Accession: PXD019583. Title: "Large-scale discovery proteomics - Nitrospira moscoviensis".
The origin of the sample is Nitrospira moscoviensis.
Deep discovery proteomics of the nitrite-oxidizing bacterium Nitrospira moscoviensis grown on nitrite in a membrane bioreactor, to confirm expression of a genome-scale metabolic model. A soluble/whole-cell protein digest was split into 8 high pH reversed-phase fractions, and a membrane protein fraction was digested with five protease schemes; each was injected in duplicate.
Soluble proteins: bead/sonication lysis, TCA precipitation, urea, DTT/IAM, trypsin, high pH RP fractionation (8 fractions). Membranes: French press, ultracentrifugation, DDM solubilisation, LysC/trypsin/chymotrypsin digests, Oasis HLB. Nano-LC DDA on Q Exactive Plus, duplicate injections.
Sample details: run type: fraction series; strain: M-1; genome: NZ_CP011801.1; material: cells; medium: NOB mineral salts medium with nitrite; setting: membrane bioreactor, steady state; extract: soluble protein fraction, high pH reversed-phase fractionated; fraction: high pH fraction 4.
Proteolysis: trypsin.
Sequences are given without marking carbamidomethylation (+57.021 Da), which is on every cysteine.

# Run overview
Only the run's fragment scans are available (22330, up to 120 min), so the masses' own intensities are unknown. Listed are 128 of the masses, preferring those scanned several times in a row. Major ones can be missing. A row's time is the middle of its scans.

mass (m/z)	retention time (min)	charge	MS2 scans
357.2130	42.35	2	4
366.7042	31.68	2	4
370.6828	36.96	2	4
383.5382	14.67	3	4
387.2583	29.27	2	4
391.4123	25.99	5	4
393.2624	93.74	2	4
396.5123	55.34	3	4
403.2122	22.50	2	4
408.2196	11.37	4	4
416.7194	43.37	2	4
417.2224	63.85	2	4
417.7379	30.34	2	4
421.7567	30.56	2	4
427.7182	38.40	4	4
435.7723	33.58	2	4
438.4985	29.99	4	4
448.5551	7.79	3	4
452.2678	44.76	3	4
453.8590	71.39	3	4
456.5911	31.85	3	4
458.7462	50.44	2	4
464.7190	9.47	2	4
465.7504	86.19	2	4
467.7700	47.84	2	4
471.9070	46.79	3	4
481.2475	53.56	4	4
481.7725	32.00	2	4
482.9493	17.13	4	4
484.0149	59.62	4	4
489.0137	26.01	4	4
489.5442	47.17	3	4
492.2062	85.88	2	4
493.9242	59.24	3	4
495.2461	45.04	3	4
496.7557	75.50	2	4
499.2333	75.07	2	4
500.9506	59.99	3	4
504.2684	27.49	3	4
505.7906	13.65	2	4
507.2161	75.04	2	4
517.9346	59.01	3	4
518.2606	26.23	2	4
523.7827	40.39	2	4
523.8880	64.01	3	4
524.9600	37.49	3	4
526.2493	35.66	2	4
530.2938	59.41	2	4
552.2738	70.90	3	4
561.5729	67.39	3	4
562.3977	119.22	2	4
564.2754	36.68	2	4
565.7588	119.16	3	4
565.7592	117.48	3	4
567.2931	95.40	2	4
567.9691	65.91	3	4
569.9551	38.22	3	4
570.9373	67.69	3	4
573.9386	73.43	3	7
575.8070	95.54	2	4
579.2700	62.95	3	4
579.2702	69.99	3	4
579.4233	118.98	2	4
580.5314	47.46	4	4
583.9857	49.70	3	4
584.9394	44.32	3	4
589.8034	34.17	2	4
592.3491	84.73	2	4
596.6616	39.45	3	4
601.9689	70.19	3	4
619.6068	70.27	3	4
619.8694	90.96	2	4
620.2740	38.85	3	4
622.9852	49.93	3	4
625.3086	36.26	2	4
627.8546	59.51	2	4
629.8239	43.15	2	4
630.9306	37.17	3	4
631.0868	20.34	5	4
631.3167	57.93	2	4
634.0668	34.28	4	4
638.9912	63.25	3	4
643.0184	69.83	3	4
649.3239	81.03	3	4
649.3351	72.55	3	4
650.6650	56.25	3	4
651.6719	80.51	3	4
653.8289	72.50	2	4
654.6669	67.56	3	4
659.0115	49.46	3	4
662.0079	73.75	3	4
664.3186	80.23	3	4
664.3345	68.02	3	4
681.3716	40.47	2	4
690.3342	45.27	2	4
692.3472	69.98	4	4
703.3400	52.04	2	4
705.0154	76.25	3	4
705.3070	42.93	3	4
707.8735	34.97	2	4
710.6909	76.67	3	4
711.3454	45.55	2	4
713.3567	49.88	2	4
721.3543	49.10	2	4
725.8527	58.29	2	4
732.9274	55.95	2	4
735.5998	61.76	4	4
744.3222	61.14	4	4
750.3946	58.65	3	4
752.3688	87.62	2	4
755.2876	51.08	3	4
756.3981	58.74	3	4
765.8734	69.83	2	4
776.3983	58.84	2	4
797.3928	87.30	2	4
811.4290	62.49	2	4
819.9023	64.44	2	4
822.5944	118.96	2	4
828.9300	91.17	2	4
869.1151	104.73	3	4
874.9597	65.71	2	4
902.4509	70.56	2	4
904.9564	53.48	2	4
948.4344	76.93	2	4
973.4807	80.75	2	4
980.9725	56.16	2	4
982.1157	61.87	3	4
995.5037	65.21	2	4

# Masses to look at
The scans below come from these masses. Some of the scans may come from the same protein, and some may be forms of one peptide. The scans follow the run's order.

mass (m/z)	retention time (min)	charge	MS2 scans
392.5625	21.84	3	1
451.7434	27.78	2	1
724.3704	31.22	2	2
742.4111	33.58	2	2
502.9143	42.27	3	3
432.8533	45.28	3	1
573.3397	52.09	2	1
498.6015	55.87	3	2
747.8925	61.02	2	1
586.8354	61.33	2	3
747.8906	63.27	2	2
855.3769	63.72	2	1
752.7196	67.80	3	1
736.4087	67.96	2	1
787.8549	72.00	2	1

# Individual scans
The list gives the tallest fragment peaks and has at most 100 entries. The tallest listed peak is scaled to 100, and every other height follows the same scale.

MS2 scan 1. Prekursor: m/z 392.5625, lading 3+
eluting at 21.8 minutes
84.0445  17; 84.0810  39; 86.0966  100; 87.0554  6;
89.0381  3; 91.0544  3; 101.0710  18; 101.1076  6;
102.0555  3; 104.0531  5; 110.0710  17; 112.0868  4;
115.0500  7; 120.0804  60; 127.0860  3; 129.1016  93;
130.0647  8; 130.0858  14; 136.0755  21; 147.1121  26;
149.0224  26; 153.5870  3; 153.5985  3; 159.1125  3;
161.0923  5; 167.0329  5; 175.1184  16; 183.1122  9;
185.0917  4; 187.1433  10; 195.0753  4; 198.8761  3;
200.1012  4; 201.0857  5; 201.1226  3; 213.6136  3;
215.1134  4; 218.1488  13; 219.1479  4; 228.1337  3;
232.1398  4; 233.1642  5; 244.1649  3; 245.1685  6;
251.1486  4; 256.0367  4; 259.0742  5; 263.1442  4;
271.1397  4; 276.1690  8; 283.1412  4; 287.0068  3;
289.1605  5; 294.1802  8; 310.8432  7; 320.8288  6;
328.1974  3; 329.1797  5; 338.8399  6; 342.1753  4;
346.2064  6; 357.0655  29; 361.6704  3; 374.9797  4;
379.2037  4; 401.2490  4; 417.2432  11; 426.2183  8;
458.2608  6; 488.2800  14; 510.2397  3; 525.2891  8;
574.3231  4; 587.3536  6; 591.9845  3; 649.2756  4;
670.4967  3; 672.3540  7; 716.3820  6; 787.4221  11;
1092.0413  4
Peaks accounted for:
m/z 147.1121: y1+
m/z 218.1488: y2+
m/z 346.2064: y3+
m/z 417.2432: y4+
m/z 488.2800: y5+
m/z 587.3536: y6+
m/z 294.1802: y6++
m/z 716.3820: y7+
m/z 787.4221: y8+
m/z 458.2608: y9++
m/z 129.1016: y1-H2O+
m/z 130.0858: y1-NH3+
m/z 201.1226: y2-NH3+
m/z 328.1974: y3-H2O+
m/z 329.1797: y3-NH3+
m/z 233.1642: a2+
m/z 271.1397: internal AAQ
m/z 342.1753: internal AAQA
m/z 84.0445: Imm-E-H2O
m/z 84.0810: Imm-K-NH3
m/z 86.0966: Imm-L/I
m/z 101.0710: Imm-Q
m/z 101.1076: Imm-K
m/z 102.0555: Imm-E
m/z 120.0804: Imm-F
Hits:
#1 IFKAEVAAQAK - near certain, 99%
Source protein: Lipoprotein LPP20-like domain-containing protein (NITMOv2_3175, A0A0K2GFE9)

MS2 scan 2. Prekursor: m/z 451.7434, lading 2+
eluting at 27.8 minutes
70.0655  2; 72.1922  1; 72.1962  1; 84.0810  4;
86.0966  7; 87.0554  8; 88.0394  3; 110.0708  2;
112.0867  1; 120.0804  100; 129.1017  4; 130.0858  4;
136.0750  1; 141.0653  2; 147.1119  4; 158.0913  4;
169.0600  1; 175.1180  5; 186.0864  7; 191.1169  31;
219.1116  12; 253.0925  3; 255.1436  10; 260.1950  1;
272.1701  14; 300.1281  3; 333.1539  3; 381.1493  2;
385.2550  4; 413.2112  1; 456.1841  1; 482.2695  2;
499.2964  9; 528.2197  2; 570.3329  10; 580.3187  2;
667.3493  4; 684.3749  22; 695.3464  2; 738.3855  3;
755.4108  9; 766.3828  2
Peaks accounted for:
m/z 175.1180: y1+
m/z 272.1701: y2+
m/z 385.2550: y3+
m/z 499.2964: y4+
m/z 570.3329: y5+
m/z 684.3749: y6+
m/z 755.4108: y7+
m/z 219.1116: b2+
m/z 333.1539: b3+
m/z 158.0913: y1-NH3+
m/z 255.1436: y2-NH3+
m/z 482.2695: y4-NH3+
m/z 667.3493: y6-NH3+
m/z 738.3855: y7-NH3+
m/z 191.1169: a2+
m/z 186.0864: internal AN
m/z 300.1281: internal NAN
m/z 413.2112: internal NANI
m/z 70.0655: Imm-P
m/z 86.0966: Imm-L/I
m/z 87.0554: Imm-N
m/z 112.0867: Imm-R-NH3
m/z 120.0804: Imm-F
Hits:
#1 FANANIPR - near certain, 99%
Source protein: Hemoglobin-like protein HbN (Modular protein) (Modular protein) (NITMOv2_4131, A0A0K2GHS1) (or a close relative)

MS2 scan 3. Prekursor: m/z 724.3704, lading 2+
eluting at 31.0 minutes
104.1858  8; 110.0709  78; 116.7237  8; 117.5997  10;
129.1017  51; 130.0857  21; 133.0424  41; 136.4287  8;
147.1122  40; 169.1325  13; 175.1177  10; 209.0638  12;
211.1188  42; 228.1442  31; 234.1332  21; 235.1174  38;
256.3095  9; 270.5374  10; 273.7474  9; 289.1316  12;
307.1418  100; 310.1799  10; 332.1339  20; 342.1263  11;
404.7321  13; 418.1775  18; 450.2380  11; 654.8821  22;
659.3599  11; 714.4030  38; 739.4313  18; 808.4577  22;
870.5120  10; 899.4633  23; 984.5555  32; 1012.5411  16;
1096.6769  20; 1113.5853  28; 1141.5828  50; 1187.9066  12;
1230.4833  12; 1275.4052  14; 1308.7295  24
Peaks accounted for:
m/z 147.1122: y1+
m/z 307.1418: y2+
m/z 228.1442: b2+
m/z 739.4313: b7+
m/z 899.4633: b8+
m/z 450.2380: b8++
m/z 1012.5411: b9+
m/z 1141.5828: b10+
m/z 129.1017: y1-H2O+
m/z 130.0857: y1-NH3+
m/z 289.1316: y2-H2O+
m/z 418.1775: y3-H2O+
m/z 211.1188: b2-NH3+
m/z 984.5555: a9+
m/z 133.0424: Imm-C(cam)
Hits:
#1 ARPVTTLCIECK - very likely, 90%
Source protein: Putative RNA polymerase-binding protein DksA (NITMOv2_0208, A0A0K2G7Q6)

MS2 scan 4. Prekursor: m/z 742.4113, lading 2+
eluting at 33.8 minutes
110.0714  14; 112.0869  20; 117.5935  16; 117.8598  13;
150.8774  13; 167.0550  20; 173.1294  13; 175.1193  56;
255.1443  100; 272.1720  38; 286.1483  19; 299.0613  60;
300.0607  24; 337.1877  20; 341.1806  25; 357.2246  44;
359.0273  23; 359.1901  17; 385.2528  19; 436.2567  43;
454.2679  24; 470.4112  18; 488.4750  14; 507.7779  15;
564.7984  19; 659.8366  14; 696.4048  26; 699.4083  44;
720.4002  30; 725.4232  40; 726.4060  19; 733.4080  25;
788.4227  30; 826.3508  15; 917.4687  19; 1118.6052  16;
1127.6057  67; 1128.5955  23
Peaks accounted for:
m/z 175.1193: y1+
m/z 788.4227: y7+
m/z 917.4687: y8+
m/z 1127.6057: y10+
m/z 357.2246: b3+
m/z 696.4048: b6+
m/z 286.1483: y2-NH3+
m/z 173.1294: a2+
m/z 733.4080: precursor-H2O++
m/z 112.0869: Imm-R-NH3
Hits:
#1 LSRPLETPSSLQR - very likely, 90%
Source protein: Response regulatory domain-containing protein (NITMOv2_4039, A0A0K2GHJ5)

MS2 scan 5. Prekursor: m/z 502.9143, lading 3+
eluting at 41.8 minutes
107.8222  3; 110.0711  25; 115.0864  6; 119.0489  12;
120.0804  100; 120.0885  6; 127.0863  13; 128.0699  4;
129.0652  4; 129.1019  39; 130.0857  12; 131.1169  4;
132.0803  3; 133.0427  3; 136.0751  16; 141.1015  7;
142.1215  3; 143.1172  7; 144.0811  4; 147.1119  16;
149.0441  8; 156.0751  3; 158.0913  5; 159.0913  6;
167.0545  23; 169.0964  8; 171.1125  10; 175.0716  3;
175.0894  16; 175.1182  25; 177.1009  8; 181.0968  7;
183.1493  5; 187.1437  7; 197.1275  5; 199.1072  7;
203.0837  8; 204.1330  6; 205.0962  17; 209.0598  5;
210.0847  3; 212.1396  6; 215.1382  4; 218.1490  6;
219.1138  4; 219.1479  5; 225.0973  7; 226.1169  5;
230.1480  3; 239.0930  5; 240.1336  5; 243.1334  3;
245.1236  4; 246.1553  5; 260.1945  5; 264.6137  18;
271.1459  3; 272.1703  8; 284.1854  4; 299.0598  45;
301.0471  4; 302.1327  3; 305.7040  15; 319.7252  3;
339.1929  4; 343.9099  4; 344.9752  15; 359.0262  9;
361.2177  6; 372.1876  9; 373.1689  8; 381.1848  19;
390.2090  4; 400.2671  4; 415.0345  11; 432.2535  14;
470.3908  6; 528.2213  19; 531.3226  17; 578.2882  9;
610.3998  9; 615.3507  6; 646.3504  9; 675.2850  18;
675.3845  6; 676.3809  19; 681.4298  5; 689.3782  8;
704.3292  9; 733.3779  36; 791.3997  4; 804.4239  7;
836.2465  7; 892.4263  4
Peaks accounted for:
m/z 175.1182: y1+
m/z 361.2177: y3+
m/z 432.2535: y4+
m/z 531.3226: y5+
m/z 646.3504: y6+
m/z 733.3779: y7+
m/z 225.0973: b2+
m/z 381.1848: b4+
m/z 528.2213: b5+
m/z 264.6137: b5++
m/z 675.2850: b6+
m/z 158.0913: y1-NH3+
m/z 245.1236: y2-NH3+
m/z 302.1327: internal VSD
m/z 373.1689: internal SDVA
m/z 110.0711: Imm-H
m/z 120.0804: Imm-F
Hits:
#1 HSGVM[Oxidation]FVSDVAVSR - near certain, 99%
Source protein: Nitrogen regulatory protein P-II (NITMOv2_3003, A0A0K2GEN6)

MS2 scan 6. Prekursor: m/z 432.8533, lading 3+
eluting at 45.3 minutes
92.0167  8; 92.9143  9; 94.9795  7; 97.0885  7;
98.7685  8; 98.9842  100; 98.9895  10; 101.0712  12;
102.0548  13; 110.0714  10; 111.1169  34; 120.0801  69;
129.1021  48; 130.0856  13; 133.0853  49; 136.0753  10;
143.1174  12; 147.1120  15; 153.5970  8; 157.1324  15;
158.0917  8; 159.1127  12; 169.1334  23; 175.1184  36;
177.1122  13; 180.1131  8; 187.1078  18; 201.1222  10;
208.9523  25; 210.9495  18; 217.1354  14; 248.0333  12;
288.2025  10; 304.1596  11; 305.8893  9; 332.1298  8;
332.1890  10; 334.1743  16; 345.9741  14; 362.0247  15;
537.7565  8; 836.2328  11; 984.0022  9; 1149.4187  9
Peaks accounted for: no ion series assigned
Hits: unknown

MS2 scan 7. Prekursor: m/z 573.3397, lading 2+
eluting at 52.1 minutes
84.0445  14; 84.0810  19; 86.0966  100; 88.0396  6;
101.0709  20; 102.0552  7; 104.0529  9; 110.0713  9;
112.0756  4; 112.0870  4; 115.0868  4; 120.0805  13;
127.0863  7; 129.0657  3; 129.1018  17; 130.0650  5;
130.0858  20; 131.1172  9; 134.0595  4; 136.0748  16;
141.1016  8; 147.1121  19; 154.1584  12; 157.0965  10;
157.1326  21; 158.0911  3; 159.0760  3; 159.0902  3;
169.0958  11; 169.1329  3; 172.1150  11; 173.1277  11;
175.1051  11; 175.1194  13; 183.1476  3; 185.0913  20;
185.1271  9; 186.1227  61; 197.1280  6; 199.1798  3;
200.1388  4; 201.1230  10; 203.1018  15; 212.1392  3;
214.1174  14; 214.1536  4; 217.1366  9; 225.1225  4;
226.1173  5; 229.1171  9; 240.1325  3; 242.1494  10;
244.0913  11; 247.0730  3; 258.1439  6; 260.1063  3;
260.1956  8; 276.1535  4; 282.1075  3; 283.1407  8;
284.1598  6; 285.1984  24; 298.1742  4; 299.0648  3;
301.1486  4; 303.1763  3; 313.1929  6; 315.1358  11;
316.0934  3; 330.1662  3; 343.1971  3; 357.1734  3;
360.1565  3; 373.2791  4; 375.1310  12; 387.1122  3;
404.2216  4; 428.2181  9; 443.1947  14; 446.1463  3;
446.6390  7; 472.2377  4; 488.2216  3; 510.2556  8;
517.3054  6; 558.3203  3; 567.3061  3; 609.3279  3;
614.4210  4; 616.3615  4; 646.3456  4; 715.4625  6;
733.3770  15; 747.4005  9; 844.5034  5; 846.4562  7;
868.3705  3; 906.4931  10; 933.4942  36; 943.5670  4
Peaks accounted for:
m/z 147.1121: y1+
m/z 260.1956: y2+
m/z 373.2791: y3+
m/z 614.4210: y6+
m/z 715.4625: y7+
m/z 844.5034: y8+
m/z 203.1018: b2+
m/z 129.1018: y1-H2O+
m/z 130.0858: y1-NH3+
m/z 185.0913: b2-H2O+
m/z 284.1598: b3-H2O+
m/z 175.1051: a2+
m/z 242.1494: internal GLA
m/z 330.1662: internal TVE
m/z 343.1971: internal TGLA
m/z 84.0445: Imm-E-H2O
m/z 84.0810: Imm-K-NH3
m/z 86.0966: Imm-L/I
m/z 102.0552: Imm-E
Hits:
#1 TTVETGLAIIK - near certain, 99%
Source protein: L-lysine 2,3-aminomutase (kamA, A0A0K2GHN2)
Likely interfering peptide: NVSLSELTGAR, 2+, precursor 573.81. Ions: y1+ 175.1194, b2+ 214.1174, b3+ 301.1486, y3+ 303.1763, y4+ 404.2216, y5+ 517.3054, y6+ 646.3456, y7+ 733.3770, y9+ 933.4942

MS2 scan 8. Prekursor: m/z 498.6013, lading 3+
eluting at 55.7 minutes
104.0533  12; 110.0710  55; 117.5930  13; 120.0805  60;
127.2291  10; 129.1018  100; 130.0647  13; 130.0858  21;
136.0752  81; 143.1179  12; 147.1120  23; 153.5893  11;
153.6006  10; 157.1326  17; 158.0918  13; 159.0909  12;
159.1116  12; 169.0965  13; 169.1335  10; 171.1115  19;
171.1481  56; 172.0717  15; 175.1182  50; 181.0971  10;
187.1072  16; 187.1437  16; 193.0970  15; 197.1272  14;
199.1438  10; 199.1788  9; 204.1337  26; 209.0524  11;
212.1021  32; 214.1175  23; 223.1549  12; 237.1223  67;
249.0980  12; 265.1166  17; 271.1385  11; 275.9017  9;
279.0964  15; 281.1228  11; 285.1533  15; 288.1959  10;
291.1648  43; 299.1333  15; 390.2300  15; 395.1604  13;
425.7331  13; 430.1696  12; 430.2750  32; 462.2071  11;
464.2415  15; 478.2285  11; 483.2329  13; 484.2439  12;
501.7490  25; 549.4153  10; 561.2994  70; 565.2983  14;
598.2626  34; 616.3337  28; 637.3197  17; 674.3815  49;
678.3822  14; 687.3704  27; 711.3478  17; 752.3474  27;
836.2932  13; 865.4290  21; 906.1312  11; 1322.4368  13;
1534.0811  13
Peaks accounted for:
m/z 147.1120: y1+
m/z 204.1337: y2+
m/z 291.1648: y3+
m/z 390.2300: y4+
m/z 561.2994: y6+
m/z 674.3815: y7+
m/z 214.1175: b2+
m/z 285.1533: b3+
m/z 129.1018: y1-H2O+
m/z 130.0858: y1-NH3+
m/z 187.1072: y2-NH3+
m/z 271.1385: internal GNV
m/z 136.0752: Imm-Y
Hits:
#1 VNATGYTILGNVSGK - near certain, 99%
Source protein: Nitrogen regulatory protein P-II (NITMOv2_3003, A0A0K2GEN6)

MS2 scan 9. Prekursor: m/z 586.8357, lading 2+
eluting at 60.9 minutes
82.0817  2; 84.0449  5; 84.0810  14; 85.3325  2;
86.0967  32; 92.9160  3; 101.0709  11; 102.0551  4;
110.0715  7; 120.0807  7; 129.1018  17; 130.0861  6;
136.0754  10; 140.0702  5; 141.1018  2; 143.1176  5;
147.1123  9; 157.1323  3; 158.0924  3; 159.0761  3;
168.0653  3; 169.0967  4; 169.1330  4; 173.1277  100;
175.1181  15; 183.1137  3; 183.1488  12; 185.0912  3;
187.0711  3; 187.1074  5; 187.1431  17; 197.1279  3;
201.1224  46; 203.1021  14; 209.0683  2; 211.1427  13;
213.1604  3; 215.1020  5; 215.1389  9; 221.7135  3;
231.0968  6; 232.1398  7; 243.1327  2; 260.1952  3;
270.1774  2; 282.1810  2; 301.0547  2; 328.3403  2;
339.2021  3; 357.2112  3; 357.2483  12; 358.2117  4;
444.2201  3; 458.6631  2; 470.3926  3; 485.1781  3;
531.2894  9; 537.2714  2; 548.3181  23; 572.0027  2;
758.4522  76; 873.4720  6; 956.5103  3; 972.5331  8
Peaks accounted for:
m/z 175.1181: y1+
m/z 548.3181: y4+
m/z 758.4522: y6+
m/z 873.4720: y7+
m/z 201.1224: b2+
m/z 158.0924: y1-NH3+
m/z 531.2894: y4-NH3+
m/z 183.1137: b2-H2O+
m/z 282.1810: b3-H2O+
m/z 173.1277: a2+
m/z 183.1488: internal PL-CO
m/z 187.1074: internal VD-CO
m/z 211.1427: internal PL
m/z 215.1020: internal VD
m/z 86.0967: Imm-L/I
m/z 136.0754: Imm-Y
Hits:
#1 TVVDPLPLYR - near certain, 99%
Source protein: Uncharacterized protein (NITMOv2_3860, A0A0K2GHZ6)

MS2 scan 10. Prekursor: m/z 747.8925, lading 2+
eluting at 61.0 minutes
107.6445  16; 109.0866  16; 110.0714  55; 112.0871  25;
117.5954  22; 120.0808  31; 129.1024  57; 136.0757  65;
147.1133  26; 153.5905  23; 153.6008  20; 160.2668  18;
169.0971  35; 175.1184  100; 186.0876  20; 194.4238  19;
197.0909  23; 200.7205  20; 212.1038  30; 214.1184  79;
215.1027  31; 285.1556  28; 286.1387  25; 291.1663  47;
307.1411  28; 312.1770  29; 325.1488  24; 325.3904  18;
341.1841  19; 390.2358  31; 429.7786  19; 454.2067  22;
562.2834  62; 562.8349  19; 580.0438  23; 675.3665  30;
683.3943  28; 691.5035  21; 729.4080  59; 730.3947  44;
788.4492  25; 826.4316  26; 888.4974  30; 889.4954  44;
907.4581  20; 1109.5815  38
Compared with scan 8, the neutral mass is about 0.99 Da heavier. The peaks in common include scan 8's b2+, b3+, y1+, y3+ and y4+. Moved by the same mass: that scan's y6+ to 562.2834, y7+ to 675.3665.
Peaks accounted for:
m/z 147.1133: y1+
m/z 291.1663: y3+
m/z 390.2358: y4+
m/z 562.2834: y6+
m/z 675.3665: y7+
m/z 788.4492: y8+
m/z 889.4954: y9+
m/z 1109.5815: y11+
m/z 214.1184: b2+
m/z 285.1556: b3+
m/z 129.1024: y1-H2O+
m/z 197.0909: b2-NH3+
m/z 286.1387: internal LGN[Deamidated]
m/z 136.0757: Imm-Y
Hits:
#1 VNATGYTILGN[Deamidated]VSGK - near certain, 98%
Source protein: Nitrogen regulatory protein P-II (NITMOv2_3003, A0A0K2GEN6)

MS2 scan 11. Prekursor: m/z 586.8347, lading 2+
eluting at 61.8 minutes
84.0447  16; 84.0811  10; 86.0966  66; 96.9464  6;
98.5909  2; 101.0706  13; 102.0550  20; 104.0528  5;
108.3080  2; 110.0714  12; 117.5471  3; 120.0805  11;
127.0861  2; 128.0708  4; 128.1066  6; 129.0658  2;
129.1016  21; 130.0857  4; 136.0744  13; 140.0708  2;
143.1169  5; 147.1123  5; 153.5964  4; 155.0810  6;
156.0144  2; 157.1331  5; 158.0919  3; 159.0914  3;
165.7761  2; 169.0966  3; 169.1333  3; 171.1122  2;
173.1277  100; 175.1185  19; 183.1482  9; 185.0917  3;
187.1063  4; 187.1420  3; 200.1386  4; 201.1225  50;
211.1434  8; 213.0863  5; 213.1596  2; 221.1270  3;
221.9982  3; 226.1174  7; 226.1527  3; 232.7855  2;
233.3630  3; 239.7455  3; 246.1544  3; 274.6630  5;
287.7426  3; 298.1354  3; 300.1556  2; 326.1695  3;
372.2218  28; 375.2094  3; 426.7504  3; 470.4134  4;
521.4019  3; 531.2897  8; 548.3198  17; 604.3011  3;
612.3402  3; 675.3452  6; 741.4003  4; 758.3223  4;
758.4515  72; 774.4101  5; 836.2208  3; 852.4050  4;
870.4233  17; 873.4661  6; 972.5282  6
Same precursor as scan 9. Recurring here: that scan's b2+, y1+, y4+ and y6+.
Peaks accounted for:
m/z 175.1185: y1+
m/z 548.3198: y4+
m/z 758.4515: y6+
m/z 201.1225: b2+
m/z 158.0919: y1-NH3+
m/z 531.2897: y4-NH3+
m/z 173.1277: a2+
m/z 183.1482: internal PL-CO
m/z 185.0917: internal DP-CO
m/z 211.1434: internal PL
m/z 213.0863: internal DP
m/z 326.1695: internal DPL
m/z 86.0966: Imm-L/I
m/z 136.0744: Imm-Y
Hits:
#1 TVVDPLPLYR - near certain, 99%
Source protein: Uncharacterized protein (NITMOv2_3860, A0A0K2GHZ6)
Likely interfering peptide: LRENVEELVATMPGAK, 3+, precursor 586.31. Ions: y1+ 147.1123, y4+ 372.2218, b5+ 612.3402, y7+ 675.3452, y8+ 774.4101, b7+ 870.4233

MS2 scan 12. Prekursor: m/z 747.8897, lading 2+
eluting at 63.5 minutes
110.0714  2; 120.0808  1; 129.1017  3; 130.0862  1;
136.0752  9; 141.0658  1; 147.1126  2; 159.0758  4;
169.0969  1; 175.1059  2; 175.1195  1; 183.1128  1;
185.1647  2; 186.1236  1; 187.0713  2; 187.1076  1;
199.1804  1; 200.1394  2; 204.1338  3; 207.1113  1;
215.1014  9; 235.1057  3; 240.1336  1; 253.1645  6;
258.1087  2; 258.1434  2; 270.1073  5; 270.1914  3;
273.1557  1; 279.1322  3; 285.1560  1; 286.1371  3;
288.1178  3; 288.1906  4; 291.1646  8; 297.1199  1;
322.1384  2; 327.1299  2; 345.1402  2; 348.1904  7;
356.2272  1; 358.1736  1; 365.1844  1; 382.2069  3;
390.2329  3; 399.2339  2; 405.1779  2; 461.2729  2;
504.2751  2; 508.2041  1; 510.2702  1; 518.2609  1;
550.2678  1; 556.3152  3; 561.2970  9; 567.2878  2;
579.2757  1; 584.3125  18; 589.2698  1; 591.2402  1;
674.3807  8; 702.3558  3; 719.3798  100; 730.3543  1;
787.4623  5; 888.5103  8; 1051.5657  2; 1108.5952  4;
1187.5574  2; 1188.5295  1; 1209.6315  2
Same precursor as scan 10, but 2 min later. A modification may sit on another residue here, which would move the fragments between the two sites. Recurring here: that scan's y1+, y3+ and y4+.
Peaks accounted for:
m/z 147.1126: y1+
m/z 204.1338: y2+
m/z 291.1646: y3+
m/z 390.2329: y4+
m/z 504.2751: y5+
m/z 561.2970: y6+
m/z 674.3807: y7+
m/z 787.4623: y8+
m/z 888.5103: y9+
m/z 1051.5657: y10+
m/z 1108.5952: y11+
m/z 1209.6315: y12+
m/z 215.1014: b2+
m/z 286.1371: b3+
m/z 129.1017: y1-H2O+
m/z 130.0862: y1-NH3+
m/z 186.1236: y2-H2O+
m/z 273.1557: y3-H2O+
m/z 187.1076: a2+
m/z 258.1434: a3+
m/z 270.1073: internal N[Deamidated]AT-H2O
m/z 285.1560: internal LGN
m/z 288.1178: internal N[Deamidated]AT
m/z 322.1384: internal TGY
m/z 345.1402: internal N[Deamidated]ATG
m/z 136.0752: Imm-Y
Hits:
#1 VN[Deamidated]ATGYTILGNVSGK - near certain, 98%
Source protein: Nitrogen regulatory protein P-II (NITMOv2_3003, A0A0K2GEN6)

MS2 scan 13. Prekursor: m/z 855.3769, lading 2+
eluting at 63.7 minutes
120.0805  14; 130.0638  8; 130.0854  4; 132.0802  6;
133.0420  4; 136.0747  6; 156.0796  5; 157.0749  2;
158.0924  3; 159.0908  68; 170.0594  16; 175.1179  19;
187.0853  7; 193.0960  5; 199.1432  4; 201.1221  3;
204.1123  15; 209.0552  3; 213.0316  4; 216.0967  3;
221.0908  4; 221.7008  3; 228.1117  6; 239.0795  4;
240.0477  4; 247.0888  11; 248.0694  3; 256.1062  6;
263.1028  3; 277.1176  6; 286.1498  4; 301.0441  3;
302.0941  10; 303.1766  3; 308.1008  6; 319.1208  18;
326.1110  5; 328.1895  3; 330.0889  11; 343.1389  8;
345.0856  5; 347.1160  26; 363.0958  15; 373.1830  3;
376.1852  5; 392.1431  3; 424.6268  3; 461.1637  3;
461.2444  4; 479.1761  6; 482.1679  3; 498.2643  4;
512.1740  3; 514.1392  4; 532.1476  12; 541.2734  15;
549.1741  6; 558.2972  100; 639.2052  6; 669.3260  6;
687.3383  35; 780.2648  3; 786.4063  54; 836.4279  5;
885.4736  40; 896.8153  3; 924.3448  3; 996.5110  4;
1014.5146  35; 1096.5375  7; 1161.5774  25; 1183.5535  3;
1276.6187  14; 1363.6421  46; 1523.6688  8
Peaks accounted for:
m/z 175.1179: y1+
m/z 303.1766: y2+
m/z 461.2444: y4+
m/z 558.2972: y5+
m/z 687.3383: y6+
m/z 786.4063: y7+
m/z 885.4736: y8+
m/z 1014.5146: y9+
m/z 1161.5774: y10+
m/z 1276.6187: y11+
m/z 1363.6421: y12+
m/z 1523.6688: y13+
m/z 347.1160: b2+
m/z 549.1741: b4+
m/z 924.3448: b7+
m/z 158.0924: y1-NH3+
m/z 286.1498: y2-NH3+
m/z 373.1830: y3-NH3+
m/z 541.2734: y5-NH3+
m/z 669.3260: y6-H2O+
m/z 996.5110: y9-H2O+
m/z 319.1208: a2+
m/z 199.1432: internal VV
m/z 216.0967: internal SQ
m/z 248.0694: internal CS
m/z 263.1028: internal DF
m/z 277.1176: internal FE
m/z 345.0856: internal CSD-H2O
m/z 363.0958: internal CSD
m/z 376.1852: internal FEV
m/z 392.1431: internal DFE
m/z 479.1761: internal SDFE
m/z 120.0805: Imm-F
m/z 133.0420: Imm-C(cam)
m/z 159.0908: Imm-W
Hits:
#1 WCSDFEVVEPASQR - near certain, 99%
Source protein: Lipoprotein LPP20-like domain-containing protein (NITMOv2_3175, A0A0K2GFE9)

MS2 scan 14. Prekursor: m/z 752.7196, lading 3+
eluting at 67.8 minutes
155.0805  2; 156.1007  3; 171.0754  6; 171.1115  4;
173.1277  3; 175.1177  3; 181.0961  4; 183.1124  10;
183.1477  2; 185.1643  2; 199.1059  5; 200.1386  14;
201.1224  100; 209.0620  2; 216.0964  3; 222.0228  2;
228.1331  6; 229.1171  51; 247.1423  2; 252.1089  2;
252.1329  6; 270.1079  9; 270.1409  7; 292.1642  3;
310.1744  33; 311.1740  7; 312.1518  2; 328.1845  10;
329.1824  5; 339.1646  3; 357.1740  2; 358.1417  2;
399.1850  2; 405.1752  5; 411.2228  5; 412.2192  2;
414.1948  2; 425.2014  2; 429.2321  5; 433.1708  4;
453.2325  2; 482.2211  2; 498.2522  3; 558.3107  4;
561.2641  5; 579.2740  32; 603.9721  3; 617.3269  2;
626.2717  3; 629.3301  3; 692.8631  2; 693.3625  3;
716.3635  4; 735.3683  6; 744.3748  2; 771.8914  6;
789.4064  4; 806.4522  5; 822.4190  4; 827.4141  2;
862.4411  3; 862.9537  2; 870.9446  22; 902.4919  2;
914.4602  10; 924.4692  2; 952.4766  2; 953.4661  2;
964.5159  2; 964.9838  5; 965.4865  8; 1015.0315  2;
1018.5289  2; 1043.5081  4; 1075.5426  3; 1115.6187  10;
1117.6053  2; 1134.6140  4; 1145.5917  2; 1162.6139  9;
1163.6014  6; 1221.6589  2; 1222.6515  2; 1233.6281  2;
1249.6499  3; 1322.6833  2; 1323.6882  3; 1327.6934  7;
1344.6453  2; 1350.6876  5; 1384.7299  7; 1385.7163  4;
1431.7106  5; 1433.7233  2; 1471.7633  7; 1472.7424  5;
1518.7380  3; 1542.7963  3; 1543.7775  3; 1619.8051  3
Peaks accounted for:
m/z 310.1744: y2+
m/z 425.2014: y3+
m/z 482.2211: y4+
m/z 579.2740: y5+
m/z 789.4064: y7+
m/z 902.4919: y8+
m/z 1115.6187: y10+
m/z 558.3107: y10++
m/z 1327.6934: y12+
m/z 692.8631: y13++
m/z 1542.7963: y15+
m/z 771.8914: y15++
m/z 822.4190: y16++
m/z 870.9446: y17++
m/z 914.4602: y18++
m/z 964.9838: y19++
m/z 229.1171: b2+
m/z 328.1845: b3+
m/z 429.2321: b4+
m/z 292.1642: y2-H2O+
m/z 561.2641: y5-H2O+
m/z 411.2228: b4-H2O+
m/z 498.2522: b5-H2O+
m/z 201.1224: a2+
m/z 155.0805: internal GP
m/z 171.1115: internal PT-CO
m/z 181.0961: internal PT-H2O
m/z 199.1059: internal PT
m/z 216.0964: internal ASG
m/z 252.1329: internal PTA-H2O
m/z 270.1079: internal GPD
m/z 270.1409: internal PTA
m/z 357.1740: internal SPTA
m/z 414.1948: internal PTASG
m/z 433.1708: internal PGDY
m/z 693.3625: y13++ 13C
m/z 965.4865: y19++ 13C
Hits:
#1 DIVTSPTASGPDGRLPLPGDYK - near certain, 99%
Source protein: Hemoglobin-like protein HbN (Modular protein) (Modular protein) (NITMOv2_4131, A0A0K2GHS1) (or a close relative)

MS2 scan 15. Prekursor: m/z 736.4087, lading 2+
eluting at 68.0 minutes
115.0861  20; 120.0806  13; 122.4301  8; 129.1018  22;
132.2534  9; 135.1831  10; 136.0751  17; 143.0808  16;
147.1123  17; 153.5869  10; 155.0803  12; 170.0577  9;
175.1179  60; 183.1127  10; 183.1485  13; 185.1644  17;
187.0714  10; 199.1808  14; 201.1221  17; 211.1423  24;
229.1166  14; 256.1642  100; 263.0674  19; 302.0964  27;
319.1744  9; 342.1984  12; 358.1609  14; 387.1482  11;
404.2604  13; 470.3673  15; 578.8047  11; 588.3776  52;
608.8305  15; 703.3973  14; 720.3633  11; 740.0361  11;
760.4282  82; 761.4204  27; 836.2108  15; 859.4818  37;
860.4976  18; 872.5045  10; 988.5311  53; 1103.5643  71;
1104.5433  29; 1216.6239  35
Peaks accounted for:
m/z 175.1179: y1+
m/z 404.2604: y3+
m/z 588.3776: y5+
m/z 703.3973: y6+
m/z 760.4282: y7+
m/z 988.5311: y9+
m/z 1103.5643: y10+
m/z 608.8305: y11++
m/z 143.0808: b2+
m/z 256.1642: b3+
m/z 115.0861: a2+
m/z 187.0714: internal DA
m/z 201.1221: internal LD-CO
m/z 229.1166: internal LD
m/z 342.1984: internal ILD
m/z 358.1609: internal LDE
Hits:
#1 AAILDEVGDALTKR - near certain, 99%
Source protein: Putative RNA polymerase-binding protein DksA (NITMOv2_0208, A0A0K2G7Q6)

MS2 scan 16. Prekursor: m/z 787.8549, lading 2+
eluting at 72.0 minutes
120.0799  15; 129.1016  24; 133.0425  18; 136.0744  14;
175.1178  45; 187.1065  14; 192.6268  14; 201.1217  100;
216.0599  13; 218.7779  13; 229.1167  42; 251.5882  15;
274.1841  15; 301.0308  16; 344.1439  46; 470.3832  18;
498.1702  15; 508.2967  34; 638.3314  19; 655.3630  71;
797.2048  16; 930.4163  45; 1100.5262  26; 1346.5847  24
Peaks accounted for:
m/z 175.1178: y1+
m/z 274.1841: y2+
m/z 508.2967: y4+
m/z 655.3630: y5+
m/z 930.4163: y7+
m/z 1100.5262: y9+
m/z 1346.5847: y11+
m/z 229.1167: b2+
m/z 344.1439: b3+
m/z 638.3314: y5-NH3+
m/z 201.1217: a2+
m/z 120.0799: Imm-F
m/z 133.0425: Imm-C(cam)
Hits:
#1 DIDMGLCDFPHVR - near certain, 99%
Source protein: DUF2203 domain-containing protein (NITMOv2_0818, A0A0K2G8G6)

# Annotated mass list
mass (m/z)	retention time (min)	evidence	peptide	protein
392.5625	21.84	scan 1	IFKAEVAAQAK	Lipoprotein LPP20-like domain-containing protein (A0A0K2GFE9)
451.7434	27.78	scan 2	FANANIPR	Hemoglobin-like protein HbN (Modular protein) (Modular protein) (A0A0K2GHS1) (or a close relative)
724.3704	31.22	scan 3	ARPVTTLCIECK	Putative RNA polymerase-binding protein DksA (A0A0K2G7Q6)
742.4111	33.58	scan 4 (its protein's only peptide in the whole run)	LSRPLETPSSLQR	Response regulatory domain-containing protein (A0A0K2GHJ5) (rests on one peptide)
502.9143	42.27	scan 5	HSGVM[Oxidation]FVSDVAVSR	Nitrogen regulatory protein P-II (A0A0K2GEN6)
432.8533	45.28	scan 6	no label	-
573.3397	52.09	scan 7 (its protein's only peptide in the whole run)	TTVETGLAIIK	kamA (rests on one peptide)
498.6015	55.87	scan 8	VNATGYTILGNVSGK	Nitrogen regulatory protein P-II (A0A0K2GEN6)
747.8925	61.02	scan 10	VNATGYTILGN[Deamidated]VSGK	Nitrogen regulatory protein P-II (A0A0K2GEN6)
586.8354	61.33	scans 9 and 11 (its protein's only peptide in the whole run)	TVVDPLPLYR	Uncharacterized protein (A0A0K2GHZ6) (rests on one peptide)
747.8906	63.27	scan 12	VN[Deamidated]ATGYTILGNVSGK	Nitrogen regulatory protein P-II (A0A0K2GEN6)
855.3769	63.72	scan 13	WCSDFEVVEPASQR	Lipoprotein LPP20-like domain-containing protein (A0A0K2GFE9)
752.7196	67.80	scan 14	DIVTSPTASGPDGRLPLPGDYK	Hemoglobin-like protein HbN (Modular protein) (Modular protein) (A0A0K2GHS1) (or a close relative)
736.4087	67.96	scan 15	AAILDEVGDALTKR	Putative RNA polymerase-binding protein DksA (A0A0K2G7Q6)
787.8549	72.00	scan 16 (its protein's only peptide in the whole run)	DIDMGLCDFPHVR	DUF2203 domain-containing protein (A0A0K2G8G6) (rests on one peptide)

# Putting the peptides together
- Scans 1 and 13: 2 peptides of Lipoprotein LPP20-like domain-containing protein (NITMOv2_3175, A0A0K2GFE9). These scans cover residues 72-82 and 293-306 of its 376 residues.
- Scans 2 and 14: 2 peptides of Hemoglobin-like protein HbN (Modular protein) (Modular protein) (NITMOv2_4131, A0A0K2GHS1). These scans cover residues 68-75 and 147-168 of its 306 residues.
- Scans 3 and 15: 2 peptides of Putative RNA polymerase-binding protein DksA (NITMOv2_0208, A0A0K2G7Q6). These scans cover residues 50-63 and 128-139 of its 150 residues.
- Scans 5, 8, 10 and 12: 2 peptides of Nitrogen regulatory protein P-II (NITMOv2_3003, A0A0K2GEN6). These scans cover residues 23-37 and 81-94 of its 98 residues.